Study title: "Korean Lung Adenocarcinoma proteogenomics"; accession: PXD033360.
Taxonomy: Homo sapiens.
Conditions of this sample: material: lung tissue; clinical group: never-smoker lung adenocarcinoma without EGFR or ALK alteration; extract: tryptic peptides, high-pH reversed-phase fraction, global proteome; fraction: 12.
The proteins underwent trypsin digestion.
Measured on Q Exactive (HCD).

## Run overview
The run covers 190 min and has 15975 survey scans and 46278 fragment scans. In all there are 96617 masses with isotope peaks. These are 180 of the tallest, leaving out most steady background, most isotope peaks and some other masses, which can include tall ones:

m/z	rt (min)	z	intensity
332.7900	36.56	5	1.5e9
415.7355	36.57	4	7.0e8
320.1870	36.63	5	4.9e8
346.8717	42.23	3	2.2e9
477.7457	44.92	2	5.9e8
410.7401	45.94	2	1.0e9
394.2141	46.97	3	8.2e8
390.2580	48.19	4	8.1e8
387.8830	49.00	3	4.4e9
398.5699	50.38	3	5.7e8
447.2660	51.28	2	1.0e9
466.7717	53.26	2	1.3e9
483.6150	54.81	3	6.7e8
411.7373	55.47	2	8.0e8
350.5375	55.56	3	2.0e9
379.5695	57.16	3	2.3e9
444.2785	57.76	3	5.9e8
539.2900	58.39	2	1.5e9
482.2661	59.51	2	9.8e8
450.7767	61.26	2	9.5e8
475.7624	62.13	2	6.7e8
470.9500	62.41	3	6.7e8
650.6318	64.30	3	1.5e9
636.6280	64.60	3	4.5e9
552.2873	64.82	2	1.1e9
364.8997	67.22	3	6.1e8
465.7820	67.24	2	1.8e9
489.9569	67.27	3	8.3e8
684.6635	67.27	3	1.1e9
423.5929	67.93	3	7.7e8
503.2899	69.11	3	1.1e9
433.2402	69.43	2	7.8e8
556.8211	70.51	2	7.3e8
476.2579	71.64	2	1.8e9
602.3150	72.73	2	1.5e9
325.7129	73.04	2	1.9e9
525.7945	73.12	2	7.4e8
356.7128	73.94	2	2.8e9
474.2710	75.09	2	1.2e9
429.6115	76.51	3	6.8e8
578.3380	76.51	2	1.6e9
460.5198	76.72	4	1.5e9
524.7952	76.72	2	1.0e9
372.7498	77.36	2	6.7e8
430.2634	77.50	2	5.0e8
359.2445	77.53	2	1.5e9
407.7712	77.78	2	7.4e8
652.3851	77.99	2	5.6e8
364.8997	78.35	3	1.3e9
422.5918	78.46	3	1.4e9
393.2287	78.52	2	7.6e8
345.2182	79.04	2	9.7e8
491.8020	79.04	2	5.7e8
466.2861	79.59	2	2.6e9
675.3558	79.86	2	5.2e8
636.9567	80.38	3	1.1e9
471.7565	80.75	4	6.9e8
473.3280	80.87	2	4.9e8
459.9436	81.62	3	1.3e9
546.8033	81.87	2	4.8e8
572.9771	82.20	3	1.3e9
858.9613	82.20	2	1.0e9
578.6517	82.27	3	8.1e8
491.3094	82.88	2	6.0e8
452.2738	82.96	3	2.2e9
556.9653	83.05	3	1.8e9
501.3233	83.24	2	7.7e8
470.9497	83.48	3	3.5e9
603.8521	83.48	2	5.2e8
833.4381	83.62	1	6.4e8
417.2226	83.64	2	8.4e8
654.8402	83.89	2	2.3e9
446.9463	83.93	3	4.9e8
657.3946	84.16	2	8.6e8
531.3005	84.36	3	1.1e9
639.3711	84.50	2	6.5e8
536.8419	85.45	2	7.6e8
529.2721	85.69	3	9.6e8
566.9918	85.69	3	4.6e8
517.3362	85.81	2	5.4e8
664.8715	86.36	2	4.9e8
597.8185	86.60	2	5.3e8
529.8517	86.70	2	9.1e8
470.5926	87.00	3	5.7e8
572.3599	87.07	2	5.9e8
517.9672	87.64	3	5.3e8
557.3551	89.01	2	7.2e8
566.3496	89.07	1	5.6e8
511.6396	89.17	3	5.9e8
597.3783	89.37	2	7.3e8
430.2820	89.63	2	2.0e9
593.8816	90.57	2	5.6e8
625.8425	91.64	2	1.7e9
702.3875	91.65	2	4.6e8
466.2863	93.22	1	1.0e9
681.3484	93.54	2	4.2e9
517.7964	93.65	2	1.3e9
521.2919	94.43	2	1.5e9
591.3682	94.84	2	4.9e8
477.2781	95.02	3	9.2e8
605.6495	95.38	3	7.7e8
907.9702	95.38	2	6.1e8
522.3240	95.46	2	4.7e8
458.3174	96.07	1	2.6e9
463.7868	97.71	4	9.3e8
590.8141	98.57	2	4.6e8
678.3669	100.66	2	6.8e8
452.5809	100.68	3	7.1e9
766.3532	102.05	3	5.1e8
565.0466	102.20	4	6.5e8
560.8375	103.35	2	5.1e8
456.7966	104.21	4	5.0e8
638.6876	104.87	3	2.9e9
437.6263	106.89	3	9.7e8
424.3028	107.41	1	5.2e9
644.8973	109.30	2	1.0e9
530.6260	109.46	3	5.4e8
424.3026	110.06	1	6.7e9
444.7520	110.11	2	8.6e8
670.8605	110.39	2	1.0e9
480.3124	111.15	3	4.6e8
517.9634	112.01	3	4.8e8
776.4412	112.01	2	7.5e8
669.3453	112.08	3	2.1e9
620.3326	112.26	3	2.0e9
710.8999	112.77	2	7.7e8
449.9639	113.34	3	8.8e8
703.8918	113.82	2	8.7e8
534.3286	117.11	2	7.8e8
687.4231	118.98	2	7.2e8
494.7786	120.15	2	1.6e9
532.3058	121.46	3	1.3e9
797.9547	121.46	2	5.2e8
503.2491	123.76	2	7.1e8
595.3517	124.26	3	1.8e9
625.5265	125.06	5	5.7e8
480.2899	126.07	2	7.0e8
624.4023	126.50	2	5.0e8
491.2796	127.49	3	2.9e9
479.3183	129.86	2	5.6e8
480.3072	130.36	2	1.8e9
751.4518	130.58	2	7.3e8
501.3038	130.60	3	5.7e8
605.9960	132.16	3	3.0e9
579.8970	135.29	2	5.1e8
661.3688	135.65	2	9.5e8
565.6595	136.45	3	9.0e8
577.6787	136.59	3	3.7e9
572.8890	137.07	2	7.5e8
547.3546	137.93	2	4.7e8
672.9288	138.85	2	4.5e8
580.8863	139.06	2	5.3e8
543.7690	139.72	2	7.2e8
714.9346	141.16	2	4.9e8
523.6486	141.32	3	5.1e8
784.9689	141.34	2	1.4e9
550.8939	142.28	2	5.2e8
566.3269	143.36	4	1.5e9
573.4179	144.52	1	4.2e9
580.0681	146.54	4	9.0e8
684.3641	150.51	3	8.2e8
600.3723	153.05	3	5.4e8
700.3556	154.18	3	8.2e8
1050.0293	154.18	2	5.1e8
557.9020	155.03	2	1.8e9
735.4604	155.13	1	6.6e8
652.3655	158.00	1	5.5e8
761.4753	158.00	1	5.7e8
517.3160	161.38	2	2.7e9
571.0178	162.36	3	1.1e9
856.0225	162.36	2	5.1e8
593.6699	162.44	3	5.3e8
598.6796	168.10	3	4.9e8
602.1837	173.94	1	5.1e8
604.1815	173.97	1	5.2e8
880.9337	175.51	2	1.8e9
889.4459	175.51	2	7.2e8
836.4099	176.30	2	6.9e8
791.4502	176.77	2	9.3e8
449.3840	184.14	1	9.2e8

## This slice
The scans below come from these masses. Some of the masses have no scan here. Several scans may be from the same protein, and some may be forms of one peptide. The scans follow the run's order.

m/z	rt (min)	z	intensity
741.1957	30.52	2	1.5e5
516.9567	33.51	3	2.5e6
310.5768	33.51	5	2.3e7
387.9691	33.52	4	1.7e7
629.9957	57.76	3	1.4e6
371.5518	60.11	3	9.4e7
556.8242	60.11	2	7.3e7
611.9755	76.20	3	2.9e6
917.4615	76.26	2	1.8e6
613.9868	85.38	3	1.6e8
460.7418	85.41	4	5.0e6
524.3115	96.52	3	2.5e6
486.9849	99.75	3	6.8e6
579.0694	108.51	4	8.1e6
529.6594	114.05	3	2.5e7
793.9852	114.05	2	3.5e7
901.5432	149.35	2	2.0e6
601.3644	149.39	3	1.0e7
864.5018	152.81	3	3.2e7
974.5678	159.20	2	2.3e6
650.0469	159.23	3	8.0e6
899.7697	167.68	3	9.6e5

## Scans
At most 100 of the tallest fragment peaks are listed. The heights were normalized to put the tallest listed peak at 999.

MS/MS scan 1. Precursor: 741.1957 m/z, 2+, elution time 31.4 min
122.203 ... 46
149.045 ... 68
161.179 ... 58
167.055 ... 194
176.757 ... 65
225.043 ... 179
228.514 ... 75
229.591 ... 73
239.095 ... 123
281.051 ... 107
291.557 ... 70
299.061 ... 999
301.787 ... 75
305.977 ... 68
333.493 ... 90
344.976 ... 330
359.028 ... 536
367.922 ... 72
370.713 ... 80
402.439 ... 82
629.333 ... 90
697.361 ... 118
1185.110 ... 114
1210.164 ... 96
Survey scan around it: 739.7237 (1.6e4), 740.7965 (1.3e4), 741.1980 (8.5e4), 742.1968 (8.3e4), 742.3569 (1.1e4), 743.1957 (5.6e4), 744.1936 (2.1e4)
Assigned peaks: no ion series assigned
Sequences that fit: unknown

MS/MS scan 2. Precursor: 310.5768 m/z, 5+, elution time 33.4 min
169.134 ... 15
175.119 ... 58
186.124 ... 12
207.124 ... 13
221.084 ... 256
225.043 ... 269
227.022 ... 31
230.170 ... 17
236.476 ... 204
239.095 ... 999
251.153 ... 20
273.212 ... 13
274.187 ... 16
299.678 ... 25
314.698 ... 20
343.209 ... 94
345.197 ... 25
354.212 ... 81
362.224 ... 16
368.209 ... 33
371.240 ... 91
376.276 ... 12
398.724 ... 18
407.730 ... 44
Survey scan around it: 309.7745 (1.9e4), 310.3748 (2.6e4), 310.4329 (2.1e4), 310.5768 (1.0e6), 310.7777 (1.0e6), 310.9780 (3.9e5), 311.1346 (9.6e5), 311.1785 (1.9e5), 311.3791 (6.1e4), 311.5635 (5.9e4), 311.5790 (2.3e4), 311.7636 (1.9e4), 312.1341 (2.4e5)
Assigned peaks: {"y6^2+": 343.21, "y3": 371.24, "y3-17": 354.21, "y1": 175.12, "y7^2+": 407.73, "b4^2+": 368.21, "b3^2+": 299.68, "b1": 345.20, "b2^2+": 251.15, "y5^2+": 314.70, "y7-18^2+": 398.72, "tag ion": 230.17, "y2": 274.19, "y3^2+": 186.12}
Sequences that fit:
1) [TMT6plex]-DRPHEGTRPVR 0.99
Source protein: Coronin-1A (CORO1A, P31146)

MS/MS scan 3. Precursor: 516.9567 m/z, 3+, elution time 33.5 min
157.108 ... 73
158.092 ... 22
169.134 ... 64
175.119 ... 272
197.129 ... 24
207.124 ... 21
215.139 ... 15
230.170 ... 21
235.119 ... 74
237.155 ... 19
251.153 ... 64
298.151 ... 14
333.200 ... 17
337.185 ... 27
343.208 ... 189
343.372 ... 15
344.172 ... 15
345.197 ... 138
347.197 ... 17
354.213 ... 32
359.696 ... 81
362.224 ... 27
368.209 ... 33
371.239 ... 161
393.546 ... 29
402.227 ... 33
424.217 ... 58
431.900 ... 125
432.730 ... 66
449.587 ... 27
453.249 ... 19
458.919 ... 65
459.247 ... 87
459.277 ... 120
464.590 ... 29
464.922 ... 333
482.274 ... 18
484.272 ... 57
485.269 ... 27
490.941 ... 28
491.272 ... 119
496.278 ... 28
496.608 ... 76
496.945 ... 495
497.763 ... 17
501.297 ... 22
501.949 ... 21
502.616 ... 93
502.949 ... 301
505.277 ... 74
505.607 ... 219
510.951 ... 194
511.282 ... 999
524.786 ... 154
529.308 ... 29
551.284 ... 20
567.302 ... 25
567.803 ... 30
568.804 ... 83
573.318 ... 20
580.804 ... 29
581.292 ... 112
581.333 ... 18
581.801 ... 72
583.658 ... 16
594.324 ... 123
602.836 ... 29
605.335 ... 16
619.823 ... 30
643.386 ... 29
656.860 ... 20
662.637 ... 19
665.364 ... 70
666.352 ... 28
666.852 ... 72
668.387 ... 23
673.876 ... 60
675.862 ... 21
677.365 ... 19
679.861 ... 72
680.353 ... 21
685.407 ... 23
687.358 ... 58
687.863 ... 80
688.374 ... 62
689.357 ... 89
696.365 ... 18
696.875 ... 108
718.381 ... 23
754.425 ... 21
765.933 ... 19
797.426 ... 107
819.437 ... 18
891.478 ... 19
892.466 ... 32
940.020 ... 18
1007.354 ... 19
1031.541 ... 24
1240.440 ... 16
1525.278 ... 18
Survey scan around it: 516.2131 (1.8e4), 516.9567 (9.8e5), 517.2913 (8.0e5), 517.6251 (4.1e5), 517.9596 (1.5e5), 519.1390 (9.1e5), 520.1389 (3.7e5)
The same neutral mass as scan 2, at another charge and at about the same time. Shared peaks include that scan's b1, b2^2+, b4^2+, y1, y3 and y6^2+.
Assigned peaks: {"parent-17^3+": 511.28, "y1": 175.12, "parent-18^3+": 510.95, "y6^2+": 343.21, "y3": 371.24, "y9^2+": 524.79, "b1": 345.20, "y10-17^2+": 594.32, "y7-17": 797.43, "b4-17^2+": 359.70, "internal-PH": 235.12, "y1-18": 157.11, "b5^2+": 432.73, "internal-PV-28": 169.13, "b2^2+": 251.15, "b5-17^2+": 424.22, "b2-17": 484.27, "y10^3+": 402.23, "b4^2+": 368.21, "y3-17": 354.21, "b8-18^2+": 580.80, "y10^2+": 602.84, "y9-17": 1031.54, "internal-PV": 197.13, "y6-17": 668.39, "y6": 685.41, "b4-17": 718.38, "y1-17": 158.09, "b2": 501.30, "tag ion": 230.17, "internal-PH-28": 207.12}
Sequences that fit:
1) [TMT6plex]-DRPHEGTRPVR 0.99
Source protein: Coronin-1A (CORO1A, P31146)

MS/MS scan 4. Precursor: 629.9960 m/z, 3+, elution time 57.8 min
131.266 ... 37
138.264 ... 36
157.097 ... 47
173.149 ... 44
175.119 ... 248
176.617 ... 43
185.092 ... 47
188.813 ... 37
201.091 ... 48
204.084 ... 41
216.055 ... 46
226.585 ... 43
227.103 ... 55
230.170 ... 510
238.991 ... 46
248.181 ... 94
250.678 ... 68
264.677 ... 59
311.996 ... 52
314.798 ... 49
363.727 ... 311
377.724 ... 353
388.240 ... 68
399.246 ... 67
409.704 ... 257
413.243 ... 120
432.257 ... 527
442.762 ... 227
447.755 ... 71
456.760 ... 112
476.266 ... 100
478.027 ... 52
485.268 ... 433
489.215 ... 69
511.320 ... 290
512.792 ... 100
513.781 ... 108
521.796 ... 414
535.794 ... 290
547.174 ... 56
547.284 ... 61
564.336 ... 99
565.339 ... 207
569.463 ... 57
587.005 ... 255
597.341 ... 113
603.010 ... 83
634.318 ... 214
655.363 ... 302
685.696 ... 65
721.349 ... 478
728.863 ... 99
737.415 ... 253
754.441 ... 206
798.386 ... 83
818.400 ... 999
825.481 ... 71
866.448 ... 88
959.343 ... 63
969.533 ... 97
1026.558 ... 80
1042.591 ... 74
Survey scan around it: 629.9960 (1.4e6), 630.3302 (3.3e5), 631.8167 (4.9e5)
Assigned peaks: {"y8": 818.40, "y4": 432.26, "tag ion": 230.17, "y7": 721.35, "b8^2+": 485.27, "b5^2+": 377.72, "b3-17": 511.32, "b9^2+": 535.79, "y8^2+": 409.70, "b5-17": 737.42, "y1": 175.12, "y6": 634.32, "b5": 754.44, "b6^2+": 413.24, "b7^2+": 456.76, "b8-18^2+": 476.27, "b13^2+": 728.86, "b8": 969.53, "b7-18^2+": 447.76, "b6": 825.48, "y5": 547.28, "b3^2+": 264.68, "internal-PE": 227.10, "internal-PS-28": 157.10, "internal-PS": 185.09}
Sequences that fit:
1) [TMT6plex]-RAAPEASGTPSSDAVSR 0.99
Source protein: Coronin-1A (CORO1A, P31146)

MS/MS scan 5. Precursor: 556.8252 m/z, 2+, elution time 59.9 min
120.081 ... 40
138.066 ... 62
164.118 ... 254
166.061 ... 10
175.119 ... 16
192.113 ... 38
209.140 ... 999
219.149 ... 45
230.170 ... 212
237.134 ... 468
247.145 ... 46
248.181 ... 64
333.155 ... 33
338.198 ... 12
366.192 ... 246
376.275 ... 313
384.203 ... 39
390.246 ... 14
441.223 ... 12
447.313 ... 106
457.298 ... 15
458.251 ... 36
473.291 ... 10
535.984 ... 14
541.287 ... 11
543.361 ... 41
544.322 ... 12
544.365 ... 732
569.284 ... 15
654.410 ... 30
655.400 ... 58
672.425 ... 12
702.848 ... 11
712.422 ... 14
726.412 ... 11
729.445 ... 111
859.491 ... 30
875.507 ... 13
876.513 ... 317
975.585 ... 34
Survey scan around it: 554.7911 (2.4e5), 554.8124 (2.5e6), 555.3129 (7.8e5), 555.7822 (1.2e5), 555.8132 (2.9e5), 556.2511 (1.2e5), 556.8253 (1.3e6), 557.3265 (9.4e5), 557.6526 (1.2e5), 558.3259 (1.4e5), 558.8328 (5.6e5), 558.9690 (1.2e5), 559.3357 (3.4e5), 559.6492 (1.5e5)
Assigned peaks: {"a2": 209.14, "y3": 544.37, "b2": 237.13, "y6": 876.51, "y1": 376.28, "b3-18": 366.19, "tag ion": 230.17, "y5": 729.45, "y2": 447.31, "y4-17": 655.40, "internal-VF": 247.15, "internal-VF-28": 219.15, "imm. F": 120.08, "b3": 384.20, "y7": 975.59, "internal-FGQ": 333.16, "y6-17": 859.49, "y4-18": 654.41, "b5": 569.28, "y5-17": 712.42, "y4": 672.43, "b4": 441.22, "a5": 541.29}
Sequences that fit:
1) HVFGQPAK[TMT6plex] 0.99
Source protein: Coronin-1A (CORO1A, P31146)

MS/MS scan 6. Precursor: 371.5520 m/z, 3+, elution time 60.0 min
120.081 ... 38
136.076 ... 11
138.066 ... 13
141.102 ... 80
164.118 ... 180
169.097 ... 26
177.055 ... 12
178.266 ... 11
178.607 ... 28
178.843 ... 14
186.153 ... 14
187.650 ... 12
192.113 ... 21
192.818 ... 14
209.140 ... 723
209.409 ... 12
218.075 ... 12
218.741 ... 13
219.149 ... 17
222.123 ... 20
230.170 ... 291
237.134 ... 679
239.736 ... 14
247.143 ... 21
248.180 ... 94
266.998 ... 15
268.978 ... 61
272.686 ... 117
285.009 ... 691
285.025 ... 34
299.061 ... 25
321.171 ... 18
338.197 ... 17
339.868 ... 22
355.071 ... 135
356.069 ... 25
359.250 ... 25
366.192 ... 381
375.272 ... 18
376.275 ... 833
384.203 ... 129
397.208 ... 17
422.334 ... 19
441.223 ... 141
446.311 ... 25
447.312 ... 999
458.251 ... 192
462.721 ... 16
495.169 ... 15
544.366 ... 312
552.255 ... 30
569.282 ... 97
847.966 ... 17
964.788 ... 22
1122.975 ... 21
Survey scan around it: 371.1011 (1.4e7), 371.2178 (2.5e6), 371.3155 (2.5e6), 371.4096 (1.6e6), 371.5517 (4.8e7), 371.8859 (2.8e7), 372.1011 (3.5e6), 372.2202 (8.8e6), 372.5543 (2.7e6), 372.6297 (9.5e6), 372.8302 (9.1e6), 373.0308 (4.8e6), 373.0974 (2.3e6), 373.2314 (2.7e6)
The same neutral mass as scan 5, at another charge and at about the same time. The peaks in common include that scan's b2, b3, b4, b5, y1, y2 and y3.
Assigned peaks: {"y2": 447.31, "y1": 376.28, "a2": 209.14, "b2": 237.13, "b3-18": 366.19, "y3": 544.37, "tag ion": 230.17, "b4": 441.22, "b3": 384.20, "y3^2+": 272.69, "b5": 569.28, "internal-PA-28": 141.10, "imm. F": 120.08, "b5-17": 552.26, "internal-PA": 169.10, "y1-17": 359.25, "internal-VF": 247.14, "internal-VF-28": 219.15}
Sequences that fit:
1) HVFGQPAK[TMT6plex] 0.99
Source protein: Coronin-1A (CORO1A, P31146)

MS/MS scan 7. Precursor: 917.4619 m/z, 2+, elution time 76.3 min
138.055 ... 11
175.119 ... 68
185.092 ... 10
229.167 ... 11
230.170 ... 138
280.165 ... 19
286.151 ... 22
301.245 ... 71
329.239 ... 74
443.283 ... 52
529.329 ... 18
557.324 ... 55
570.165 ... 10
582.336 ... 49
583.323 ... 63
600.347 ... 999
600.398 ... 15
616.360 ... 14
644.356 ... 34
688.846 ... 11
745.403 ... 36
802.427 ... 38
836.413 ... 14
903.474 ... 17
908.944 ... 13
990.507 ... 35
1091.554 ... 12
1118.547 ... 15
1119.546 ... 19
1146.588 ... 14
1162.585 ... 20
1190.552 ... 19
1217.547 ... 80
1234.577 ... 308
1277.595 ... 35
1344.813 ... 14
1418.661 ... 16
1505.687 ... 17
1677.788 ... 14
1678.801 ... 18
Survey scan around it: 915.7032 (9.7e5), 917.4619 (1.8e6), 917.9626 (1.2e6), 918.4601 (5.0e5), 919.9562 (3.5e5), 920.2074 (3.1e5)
Assigned peaks: {"y5": 600.35, "b10": 1234.58, "tag ion": 230.17, "b10-17": 1217.55, "b1": 329.24, "a1": 301.25, "y1": 175.12, "y5-17": 583.32, "b3": 557.32, "b2": 443.28, "y5-18": 582.34, "b6": 802.43, "b5": 745.40, "b8": 990.51, "y12": 1277.60, "b4": 644.36, "y2-17": 286.15, "b9": 1119.55, "a3": 529.33, "y14": 1505.69, "b7": 903.47, "b12": 1418.66, "a4": 616.36, "parent-17^2+": 908.94, "a9": 1091.55, "internal-PS": 185.09}
Sequences that fit:
1) [TMT6plex]-VNNSTGTSEDPSLQR 0.99
Source protein: BAR/IMD domain-containing adapter protein 2-like 1 (BAIAP2L1, Q9UHR4)

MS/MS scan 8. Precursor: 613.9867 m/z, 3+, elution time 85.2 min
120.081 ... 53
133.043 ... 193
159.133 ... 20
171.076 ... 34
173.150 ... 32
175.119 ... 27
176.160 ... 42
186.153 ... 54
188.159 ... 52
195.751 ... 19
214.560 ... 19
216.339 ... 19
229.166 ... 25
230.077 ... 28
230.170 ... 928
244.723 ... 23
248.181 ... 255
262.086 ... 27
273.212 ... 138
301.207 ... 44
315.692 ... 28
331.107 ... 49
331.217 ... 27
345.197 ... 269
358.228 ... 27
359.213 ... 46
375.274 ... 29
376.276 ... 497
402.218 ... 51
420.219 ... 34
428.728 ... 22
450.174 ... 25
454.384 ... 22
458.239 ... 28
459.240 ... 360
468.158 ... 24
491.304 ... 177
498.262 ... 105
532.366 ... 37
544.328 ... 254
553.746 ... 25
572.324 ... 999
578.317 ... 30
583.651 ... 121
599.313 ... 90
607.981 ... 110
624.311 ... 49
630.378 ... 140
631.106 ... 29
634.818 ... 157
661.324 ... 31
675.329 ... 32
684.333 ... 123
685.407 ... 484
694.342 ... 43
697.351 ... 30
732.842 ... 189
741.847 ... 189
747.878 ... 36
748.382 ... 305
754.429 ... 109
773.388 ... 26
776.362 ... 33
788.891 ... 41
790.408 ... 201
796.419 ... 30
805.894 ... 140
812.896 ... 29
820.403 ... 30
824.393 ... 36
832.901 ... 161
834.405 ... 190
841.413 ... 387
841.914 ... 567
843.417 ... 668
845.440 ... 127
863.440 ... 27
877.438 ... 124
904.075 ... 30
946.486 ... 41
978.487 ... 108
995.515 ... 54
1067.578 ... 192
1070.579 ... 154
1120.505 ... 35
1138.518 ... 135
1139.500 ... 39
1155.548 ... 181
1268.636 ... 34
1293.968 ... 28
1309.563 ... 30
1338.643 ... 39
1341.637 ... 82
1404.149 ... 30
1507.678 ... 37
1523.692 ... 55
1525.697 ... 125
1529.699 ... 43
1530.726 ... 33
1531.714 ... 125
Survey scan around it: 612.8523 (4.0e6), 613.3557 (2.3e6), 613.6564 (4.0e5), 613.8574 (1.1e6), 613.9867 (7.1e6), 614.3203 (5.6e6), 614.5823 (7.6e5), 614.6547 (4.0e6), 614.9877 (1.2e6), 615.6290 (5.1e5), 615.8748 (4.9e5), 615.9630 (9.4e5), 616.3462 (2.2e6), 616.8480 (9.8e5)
Assigned peaks: {"b4": 572.32, "tag ion": 230.17, "y1": 376.28, "b5": 685.41, "b3": 459.24, "y11^2+": 748.38, "b1": 345.20, "a4": 544.33, "y4-17": 790.41, "imm. C(cam)": 133.04, "b11^2+": 732.84, "y7": 1155.55, "y2": 491.30, "y8^2+": 634.82, "y3-17": 630.38, "y7-17": 1138.52, "b6": 845.44, "y5-17": 877.44, "parent-18^3+": 607.98, "y6-17": 978.49, "y6^2+": 498.26, "y6": 995.52, "b2": 402.22, "b7": 946.49, "y8": 1268.64, "b10^2+": 675.33, "y3-17^2+": 315.69, "internal-C[Carbamidomethyl]T": 262.09}
Sequences that fit:
1) [TMT6plex]-DGGLIC[Carbamidomethyl]TSC[Carbamidomethyl]RDK[TMT6plex] 0.99
Source protein: Coronin-1A (CORO1A, P31146)

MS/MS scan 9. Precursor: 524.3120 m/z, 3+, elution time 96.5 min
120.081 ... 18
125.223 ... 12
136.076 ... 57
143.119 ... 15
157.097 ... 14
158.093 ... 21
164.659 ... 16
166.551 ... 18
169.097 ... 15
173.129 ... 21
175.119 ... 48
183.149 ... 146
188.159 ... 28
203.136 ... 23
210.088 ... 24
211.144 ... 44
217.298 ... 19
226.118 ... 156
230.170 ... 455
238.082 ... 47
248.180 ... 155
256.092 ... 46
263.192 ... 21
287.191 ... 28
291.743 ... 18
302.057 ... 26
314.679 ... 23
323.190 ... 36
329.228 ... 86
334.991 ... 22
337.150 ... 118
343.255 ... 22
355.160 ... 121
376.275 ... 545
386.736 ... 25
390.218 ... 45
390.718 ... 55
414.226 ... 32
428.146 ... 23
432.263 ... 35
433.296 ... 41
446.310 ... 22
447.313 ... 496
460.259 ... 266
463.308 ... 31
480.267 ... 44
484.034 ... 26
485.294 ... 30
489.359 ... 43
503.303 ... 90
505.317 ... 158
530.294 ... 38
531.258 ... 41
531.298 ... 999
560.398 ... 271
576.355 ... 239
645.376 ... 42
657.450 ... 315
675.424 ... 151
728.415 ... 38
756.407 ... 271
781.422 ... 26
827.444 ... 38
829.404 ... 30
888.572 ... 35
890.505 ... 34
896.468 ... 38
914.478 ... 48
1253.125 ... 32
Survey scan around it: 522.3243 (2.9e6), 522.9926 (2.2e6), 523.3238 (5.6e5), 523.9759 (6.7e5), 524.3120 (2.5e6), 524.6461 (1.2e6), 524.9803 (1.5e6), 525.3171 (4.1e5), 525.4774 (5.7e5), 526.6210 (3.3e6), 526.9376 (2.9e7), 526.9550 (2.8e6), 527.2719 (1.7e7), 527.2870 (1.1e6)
Assigned peaks: {"b3": 531.30, "y1": 376.28, "y2": 447.31, "tag ion": 230.17, "y4": 657.45, "y3": 560.40, "b5": 756.41, "b2": 460.26, "internal-PQ": 226.12, "internal-PL-28": 183.15, "a3": 503.30, "y4^2+": 329.23, "b7": 914.48, "internal-PL": 211.14, "a5": 728.42, "b7-18": 896.47, "b6": 827.44, "a2": 432.26, "internal-AP": 169.10}
Sequences that fit:
1) [TMT6plex]-TEAPQASPLAK[TMT6plex] 0.99
Source protein: MICAL-like protein 2 (MICALL2, Q8IY33)

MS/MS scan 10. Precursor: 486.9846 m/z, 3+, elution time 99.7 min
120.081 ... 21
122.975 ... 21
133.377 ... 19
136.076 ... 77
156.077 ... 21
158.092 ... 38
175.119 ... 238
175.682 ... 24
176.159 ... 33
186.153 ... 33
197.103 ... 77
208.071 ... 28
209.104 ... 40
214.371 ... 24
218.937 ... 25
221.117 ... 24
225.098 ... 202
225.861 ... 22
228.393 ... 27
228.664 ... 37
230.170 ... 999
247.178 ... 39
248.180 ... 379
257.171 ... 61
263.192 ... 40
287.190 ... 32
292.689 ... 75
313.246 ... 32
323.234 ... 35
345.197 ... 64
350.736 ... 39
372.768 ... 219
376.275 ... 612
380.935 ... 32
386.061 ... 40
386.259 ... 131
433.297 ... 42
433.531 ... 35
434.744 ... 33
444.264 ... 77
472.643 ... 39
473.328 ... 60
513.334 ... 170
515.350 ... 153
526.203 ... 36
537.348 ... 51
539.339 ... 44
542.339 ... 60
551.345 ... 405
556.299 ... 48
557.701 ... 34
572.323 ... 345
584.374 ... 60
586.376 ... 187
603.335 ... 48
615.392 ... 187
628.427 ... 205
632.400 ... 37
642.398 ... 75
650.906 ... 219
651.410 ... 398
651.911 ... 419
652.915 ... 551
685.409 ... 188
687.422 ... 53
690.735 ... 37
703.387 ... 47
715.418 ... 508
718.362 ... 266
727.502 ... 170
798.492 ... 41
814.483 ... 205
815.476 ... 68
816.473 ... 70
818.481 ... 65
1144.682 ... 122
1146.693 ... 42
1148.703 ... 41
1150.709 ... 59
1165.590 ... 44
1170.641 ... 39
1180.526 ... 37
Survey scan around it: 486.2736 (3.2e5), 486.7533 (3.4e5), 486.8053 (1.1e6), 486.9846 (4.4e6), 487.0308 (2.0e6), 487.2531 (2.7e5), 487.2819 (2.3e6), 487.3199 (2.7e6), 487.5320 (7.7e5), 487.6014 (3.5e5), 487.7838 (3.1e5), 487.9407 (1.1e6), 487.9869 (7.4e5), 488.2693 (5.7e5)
Assigned peaks: {"tag ion": 230.17, "y1": 376.28, "b5": 715.42, "y4^2+": 372.77, "y3-17": 628.43, "b6": 814.48, "b4": 586.38, "y4-17": 727.50, "y2-17": 515.35, "b2": 386.26, "b8^2+": 542.34, "a5": 687.42, "y7^2+": 537.35, "y3^2+": 323.23, "b1": 287.19}
Sequences that fit:
1) [TMT6plex]-GVTVEVIRK[TMT6plex] 0.98
Source protein: SH3 and PX domain-containing protein 2A (SH3PXD2A, Q5TCZ1)

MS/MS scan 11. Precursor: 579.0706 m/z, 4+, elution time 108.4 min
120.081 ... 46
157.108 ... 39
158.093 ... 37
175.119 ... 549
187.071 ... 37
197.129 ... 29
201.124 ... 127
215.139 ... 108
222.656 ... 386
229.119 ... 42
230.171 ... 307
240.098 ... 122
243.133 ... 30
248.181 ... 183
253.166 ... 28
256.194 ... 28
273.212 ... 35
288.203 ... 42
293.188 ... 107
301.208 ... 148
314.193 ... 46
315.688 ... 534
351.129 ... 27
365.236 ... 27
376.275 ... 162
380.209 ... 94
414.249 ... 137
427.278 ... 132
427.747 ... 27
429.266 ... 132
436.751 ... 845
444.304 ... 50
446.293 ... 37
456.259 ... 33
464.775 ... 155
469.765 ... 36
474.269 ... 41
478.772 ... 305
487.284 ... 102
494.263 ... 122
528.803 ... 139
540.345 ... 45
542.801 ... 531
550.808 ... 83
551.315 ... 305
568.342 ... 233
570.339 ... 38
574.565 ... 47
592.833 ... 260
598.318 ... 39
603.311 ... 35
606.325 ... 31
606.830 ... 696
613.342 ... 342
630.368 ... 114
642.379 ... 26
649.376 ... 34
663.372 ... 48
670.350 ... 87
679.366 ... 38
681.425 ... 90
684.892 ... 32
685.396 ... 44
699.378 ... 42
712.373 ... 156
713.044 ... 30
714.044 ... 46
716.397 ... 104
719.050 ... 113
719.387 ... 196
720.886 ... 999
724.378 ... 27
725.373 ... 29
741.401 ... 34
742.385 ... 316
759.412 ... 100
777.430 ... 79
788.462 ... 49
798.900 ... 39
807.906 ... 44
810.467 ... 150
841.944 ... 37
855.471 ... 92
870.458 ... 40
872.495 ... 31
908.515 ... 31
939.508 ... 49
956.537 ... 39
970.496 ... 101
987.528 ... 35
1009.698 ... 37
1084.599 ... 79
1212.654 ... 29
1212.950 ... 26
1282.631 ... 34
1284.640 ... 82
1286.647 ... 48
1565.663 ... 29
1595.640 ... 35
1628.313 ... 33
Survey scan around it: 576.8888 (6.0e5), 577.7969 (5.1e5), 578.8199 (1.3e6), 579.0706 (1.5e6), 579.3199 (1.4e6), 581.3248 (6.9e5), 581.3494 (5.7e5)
Assigned peaks: {"b10^2+": 720.89, "y7^2+": 436.75, "b8^2+": 606.83, "y1": 175.12, "y5^2+": 315.69, "b7^2+": 542.80, "y3^2+": 222.66, "y5-17": 613.34, "y6-17": 742.39, "tag ion": 230.17, "y9^2+ iso1": 551.32, "b6^2+": 478.77, "b3-17": 568.34, "b10-17^2+": 712.37, "b5-17": 810.47, "b1": 301.21, "b5^2+": 414.25, "y3-17": 427.28, "b2": 429.27, "internal-LD-28": 201.12, "y8^2+": 494.26, "y5": 630.37, "internal-LE-28": 215.14, "b3^2+": 293.19, "y8-17": 970.50, "y6": 759.41, "y6^2+": 380.21, "y7-17": 855.47, "b4-17": 681.43, "y11-17^2+": 670.35, "y9^2+": 550.81, "b7": 1084.60, "b11^2+": 777.43, "y3": 444.30, "b6-17": 939.51, "b9^2+": 663.37, "parent-17^4+": 574.57, "y2-17": 314.19, "y13^2+": 807.91, "internal-LD": 229.12, "b13^2+": 870.46, "y13-18^2+": 798.90, "b6": 956.54, "y1-18": 157.11, "b8-17^2+": 598.32, "b12^2+": 841.94, "internal-EG": 187.07, "y1-17": 158.09, "b6-18^2+": 469.77, "a1": 273.21, "y8": 987.53, "y6-18": 741.40, "internal-GELR": 456.26, "y10-17^2+": 606.33, "y7": 872.50, "internal-LE": 243.13, "b8": 1212.65, "y7-18^2+": 427.75}
Sequences that fit:
1) [TMT6plex]-AQRLEEQQLDIEGELRR via the M+1 peak 0.99
Source protein: MICAL-like protein 2 (MICALL2, Q8IY33)

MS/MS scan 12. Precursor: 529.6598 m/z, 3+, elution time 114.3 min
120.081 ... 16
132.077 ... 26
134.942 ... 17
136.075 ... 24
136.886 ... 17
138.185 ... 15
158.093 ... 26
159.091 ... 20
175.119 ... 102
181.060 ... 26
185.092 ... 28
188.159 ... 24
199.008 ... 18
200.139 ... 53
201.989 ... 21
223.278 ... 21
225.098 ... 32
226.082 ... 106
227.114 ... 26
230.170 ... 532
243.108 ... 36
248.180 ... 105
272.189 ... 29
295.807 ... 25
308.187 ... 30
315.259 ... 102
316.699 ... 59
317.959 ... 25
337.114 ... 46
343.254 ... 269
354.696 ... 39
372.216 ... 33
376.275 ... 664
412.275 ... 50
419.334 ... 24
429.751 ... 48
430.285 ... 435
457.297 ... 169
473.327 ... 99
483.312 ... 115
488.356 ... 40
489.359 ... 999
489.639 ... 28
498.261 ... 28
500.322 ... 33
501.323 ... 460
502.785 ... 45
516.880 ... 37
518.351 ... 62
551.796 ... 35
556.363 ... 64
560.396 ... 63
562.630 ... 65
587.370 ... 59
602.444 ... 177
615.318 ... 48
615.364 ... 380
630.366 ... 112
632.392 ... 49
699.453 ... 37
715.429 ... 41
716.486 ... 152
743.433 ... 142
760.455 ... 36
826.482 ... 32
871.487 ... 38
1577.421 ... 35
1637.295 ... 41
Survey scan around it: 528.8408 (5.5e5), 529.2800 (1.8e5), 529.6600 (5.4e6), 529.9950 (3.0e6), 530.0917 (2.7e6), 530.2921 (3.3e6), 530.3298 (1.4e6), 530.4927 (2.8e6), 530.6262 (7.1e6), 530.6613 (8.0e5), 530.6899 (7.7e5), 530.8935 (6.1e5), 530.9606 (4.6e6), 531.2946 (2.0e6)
Assigned peaks: {"y2": 489.36, "y1": 376.28, "tag ion": 230.17, "b3": 501.32, "b2": 430.29, "b4": 615.36, "b1": 343.25, "y3": 602.44, "y4": 716.49, "b3-18": 483.31, "a1": 315.26, "a3": 473.33, "a4": 587.37, "b2-18": 412.28, "b6": 871.49, "y4-17": 699.45, "internal-NQ": 243.11}
Sequences that fit:
1) [TMT6plex]-LSANQQNILK[TMT6plex] 0.99
Source protein: Transmembrane protein 33 (TMEM33, P57088)

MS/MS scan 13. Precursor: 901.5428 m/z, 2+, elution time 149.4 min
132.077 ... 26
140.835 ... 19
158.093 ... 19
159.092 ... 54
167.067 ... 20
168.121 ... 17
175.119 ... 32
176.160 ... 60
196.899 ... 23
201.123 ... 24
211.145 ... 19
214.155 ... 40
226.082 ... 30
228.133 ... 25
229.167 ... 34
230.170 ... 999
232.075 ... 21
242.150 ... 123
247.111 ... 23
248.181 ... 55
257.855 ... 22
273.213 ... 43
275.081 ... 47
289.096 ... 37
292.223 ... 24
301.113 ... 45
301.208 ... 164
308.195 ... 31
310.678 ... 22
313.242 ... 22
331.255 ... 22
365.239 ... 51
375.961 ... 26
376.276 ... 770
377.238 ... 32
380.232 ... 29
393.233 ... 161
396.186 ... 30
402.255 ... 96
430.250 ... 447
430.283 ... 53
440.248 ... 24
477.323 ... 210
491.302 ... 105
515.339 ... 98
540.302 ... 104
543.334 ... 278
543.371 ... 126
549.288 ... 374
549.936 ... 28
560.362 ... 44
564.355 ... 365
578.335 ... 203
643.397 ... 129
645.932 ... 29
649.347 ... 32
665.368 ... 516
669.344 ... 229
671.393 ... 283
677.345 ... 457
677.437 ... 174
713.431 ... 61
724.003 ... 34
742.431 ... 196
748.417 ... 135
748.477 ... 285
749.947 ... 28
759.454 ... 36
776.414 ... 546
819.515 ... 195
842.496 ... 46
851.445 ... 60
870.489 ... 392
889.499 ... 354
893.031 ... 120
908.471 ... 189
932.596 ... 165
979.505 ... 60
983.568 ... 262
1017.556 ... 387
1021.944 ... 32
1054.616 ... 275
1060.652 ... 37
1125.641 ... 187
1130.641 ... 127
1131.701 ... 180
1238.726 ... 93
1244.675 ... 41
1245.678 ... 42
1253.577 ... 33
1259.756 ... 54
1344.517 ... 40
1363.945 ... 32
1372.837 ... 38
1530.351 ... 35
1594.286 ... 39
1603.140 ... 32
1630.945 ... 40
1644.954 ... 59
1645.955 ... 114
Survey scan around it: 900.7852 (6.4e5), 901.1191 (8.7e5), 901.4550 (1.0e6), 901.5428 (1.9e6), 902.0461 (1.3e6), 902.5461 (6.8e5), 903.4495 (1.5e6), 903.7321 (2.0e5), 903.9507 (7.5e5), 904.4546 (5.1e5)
Assigned peaks: {"tag ion": 230.17, "y1": 376.28, "b2": 430.25, "b6": 870.49, "y3": 564.36, "y5": 748.48, "b4": 671.39, "b3": 543.33, "b8": 1054.62, "b7": 983.57, "y2": 477.32, "b5": 742.43, "y6": 819.52, "b9": 1125.64, "y9": 1131.70, "y4": 677.44, "y7": 932.60, "b1": 301.21, "a4": 643.40, "internal-LQ": 242.15, "parent-17^2+": 893.03, "a3": 515.34, "a2": 402.26, "b10": 1238.73, "y10": 1259.76, "a6": 842.50, "a1": 273.21, "internal-LQ-28": 214.16, "y11": 1372.84, "y8": 1060.65, "internal-LS": 201.12}
Sequences that fit:
1) [TMT6plex]-AELQAQLAALSTK[TMT6plex] 0.99
Source protein: Golgin subfamily A member 3 (GOLGA3, Q08378)

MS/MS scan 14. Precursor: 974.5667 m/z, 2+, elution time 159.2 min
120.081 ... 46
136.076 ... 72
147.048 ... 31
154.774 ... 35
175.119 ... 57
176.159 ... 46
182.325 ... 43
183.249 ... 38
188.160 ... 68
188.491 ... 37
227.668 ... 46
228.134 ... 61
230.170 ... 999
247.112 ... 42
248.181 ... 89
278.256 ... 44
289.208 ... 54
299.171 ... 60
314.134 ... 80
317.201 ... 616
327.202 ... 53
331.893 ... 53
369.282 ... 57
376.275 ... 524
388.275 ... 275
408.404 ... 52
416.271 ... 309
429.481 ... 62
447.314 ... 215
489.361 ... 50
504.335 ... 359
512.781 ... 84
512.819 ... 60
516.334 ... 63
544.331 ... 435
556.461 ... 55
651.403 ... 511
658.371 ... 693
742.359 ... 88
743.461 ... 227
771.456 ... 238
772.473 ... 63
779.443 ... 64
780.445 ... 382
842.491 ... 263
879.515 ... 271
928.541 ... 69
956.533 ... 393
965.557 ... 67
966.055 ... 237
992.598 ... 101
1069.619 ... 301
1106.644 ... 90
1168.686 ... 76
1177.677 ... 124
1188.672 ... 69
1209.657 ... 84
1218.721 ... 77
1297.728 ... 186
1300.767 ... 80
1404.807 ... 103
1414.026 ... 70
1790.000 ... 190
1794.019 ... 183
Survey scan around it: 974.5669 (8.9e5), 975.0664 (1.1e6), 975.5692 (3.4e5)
Assigned peaks: {"tag ion": 230.17, "b4": 658.37, "b1": 317.20, "y1": 376.28, "y4": 651.40, "b3": 544.33, "b7": 956.53, "y5": 780.45, "y3": 504.34, "b2": 416.27, "b8": 1069.62, "a2": 388.28, "y6": 879.52, "b6": 842.49, "b5": 771.46, "parent-17^2+": 966.06, "a5": 743.46, "y2": 447.31, "b10": 1297.73, "y9": 1177.68, "y11": 1404.81, "y7": 992.60, "y8": 1106.64, "b9": 1168.69, "a7": 928.54, "parent-18^2+": 965.56, "a3": 516.33, "internal-VQ": 228.13, "internal-NLA": 299.17, "a1": 289.21, "internal-NLV": 327.20, "imm. F": 120.08}
Sequences that fit:
1) [TMT6plex]-SVQNLANLVEFGAK[TMT6plex] 0.99
Source protein: Ras GTPase-activating protein 1 (RASA1, P20936)

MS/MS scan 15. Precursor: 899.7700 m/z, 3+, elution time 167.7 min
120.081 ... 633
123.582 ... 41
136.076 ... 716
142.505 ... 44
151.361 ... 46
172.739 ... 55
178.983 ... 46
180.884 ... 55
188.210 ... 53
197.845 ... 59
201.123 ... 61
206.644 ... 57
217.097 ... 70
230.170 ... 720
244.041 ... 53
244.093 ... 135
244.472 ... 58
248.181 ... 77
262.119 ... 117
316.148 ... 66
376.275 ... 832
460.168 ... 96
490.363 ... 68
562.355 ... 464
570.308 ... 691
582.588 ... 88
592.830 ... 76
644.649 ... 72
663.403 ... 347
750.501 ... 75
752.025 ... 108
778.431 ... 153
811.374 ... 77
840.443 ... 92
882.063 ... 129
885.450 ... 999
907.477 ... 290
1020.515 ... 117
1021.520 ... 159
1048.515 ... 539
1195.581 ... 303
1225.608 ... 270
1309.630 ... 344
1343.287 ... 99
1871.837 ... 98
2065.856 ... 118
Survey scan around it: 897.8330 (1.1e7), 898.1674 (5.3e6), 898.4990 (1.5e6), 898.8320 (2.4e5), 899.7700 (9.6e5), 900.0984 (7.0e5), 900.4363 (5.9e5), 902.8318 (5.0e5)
Assigned peaks: {"b7": 885.45, "y1": 376.28, "tag ion": 230.17, "imm. Y": 136.08, "b4": 570.31, "imm. F": 120.08, "b8": 1048.52, "y2": 562.36, "y3": 663.40, "b10": 1309.63, "b9": 1195.58, "y5": 907.48, "y8": 1225.61, "y6": 1021.52, "y4": 778.43, "internal-NE": 244.09, "internal-FN": 262.12, "a8": 1020.52, "internal-NEDT": 460.17, "internal-DLS": 316.15, "internal-LS": 201.12}
Sequences that fit:
1) [TMT6plex]-PGADLSDYFNYGFNEDTWK[TMT6plex] 0.99
Source protein: Pre-mRNA 3'-end-processing factor FIP1 (FIP1L1, Q6UN15)

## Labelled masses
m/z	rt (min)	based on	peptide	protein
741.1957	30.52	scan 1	no label	-
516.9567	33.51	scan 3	[TMT6plex]-DRPHEGTRPVR	CORO1A
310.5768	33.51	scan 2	[TMT6plex]-DRPHEGTRPVR	CORO1A
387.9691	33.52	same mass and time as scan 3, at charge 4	[TMT6plex]-DRPHEGTRPVR	CORO1A
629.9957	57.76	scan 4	[TMT6plex]-RAAPEASGTPSSDAVSR	CORO1A
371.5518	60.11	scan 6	HVFGQPAK[TMT6plex]	CORO1A
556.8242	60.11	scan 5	HVFGQPAK[TMT6plex]	CORO1A
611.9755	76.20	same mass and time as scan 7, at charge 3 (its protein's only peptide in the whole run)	[TMT6plex]-VNNSTGTSEDPSLQR	BAIAP2L1 (rests on one peptide)
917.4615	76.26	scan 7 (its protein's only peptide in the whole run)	[TMT6plex]-VNNSTGTSEDPSLQR	BAIAP2L1 (rests on one peptide)
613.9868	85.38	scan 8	[TMT6plex]-DGGLIC[Carbamidomethyl]TSC[Carbamidomethyl]RDK[TMT6plex]	CORO1A
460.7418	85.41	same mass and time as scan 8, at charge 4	[TMT6plex]-DGGLIC[Carbamidomethyl]TSC[Carbamidomethyl]RDK[TMT6plex]	CORO1A
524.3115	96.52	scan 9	[TMT6plex]-TEAPQASPLAK[TMT6plex]	MICALL2
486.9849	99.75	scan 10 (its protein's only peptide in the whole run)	[TMT6plex]-GVTVEVIRK[TMT6plex]	SH3PXD2A (rests on one peptide)
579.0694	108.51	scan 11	[TMT6plex]-AQRLEEQQLDIEGELRR via the M+1 peak	MICALL2
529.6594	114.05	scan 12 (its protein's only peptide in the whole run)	[TMT6plex]-LSANQQNILK[TMT6plex]	TMEM33 (rests on one peptide)
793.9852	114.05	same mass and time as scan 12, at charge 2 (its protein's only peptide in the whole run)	[TMT6plex]-LSANQQNILK[TMT6plex]	TMEM33 (rests on one peptide)
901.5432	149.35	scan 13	[TMT6plex]-AELQAQLAALSTK[TMT6plex]	GOLGA3
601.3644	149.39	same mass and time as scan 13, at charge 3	[TMT6plex]-AELQAQLAALSTK[TMT6plex]	GOLGA3
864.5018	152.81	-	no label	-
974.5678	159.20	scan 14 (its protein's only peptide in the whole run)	[TMT6plex]-SVQNLANLVEFGAK[TMT6plex]	RASA1 (rests on one peptide)
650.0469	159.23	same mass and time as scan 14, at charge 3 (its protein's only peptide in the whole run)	[TMT6plex]-SVQNLANLVEFGAK[TMT6plex]	RASA1 (rests on one peptide)
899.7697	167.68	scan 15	[TMT6plex]-PGADLSDYFNYGFNEDTWK[TMT6plex]	FIP1L1

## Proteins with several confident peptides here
- Scans 2, 3, 4, 5, 6 and 8: 4 peptides of Coronin-1A (CORO1A, P31146). These scans cover residues 13-20, 187-198, 215-225 and 416-432 of its 461 residues.
- Scans 9 and 11: 2 peptides of MICAL-like protein 2 (MICALL2, Q8IY33). These scans cover residues 488-498 and 804-820 of its 904 residues.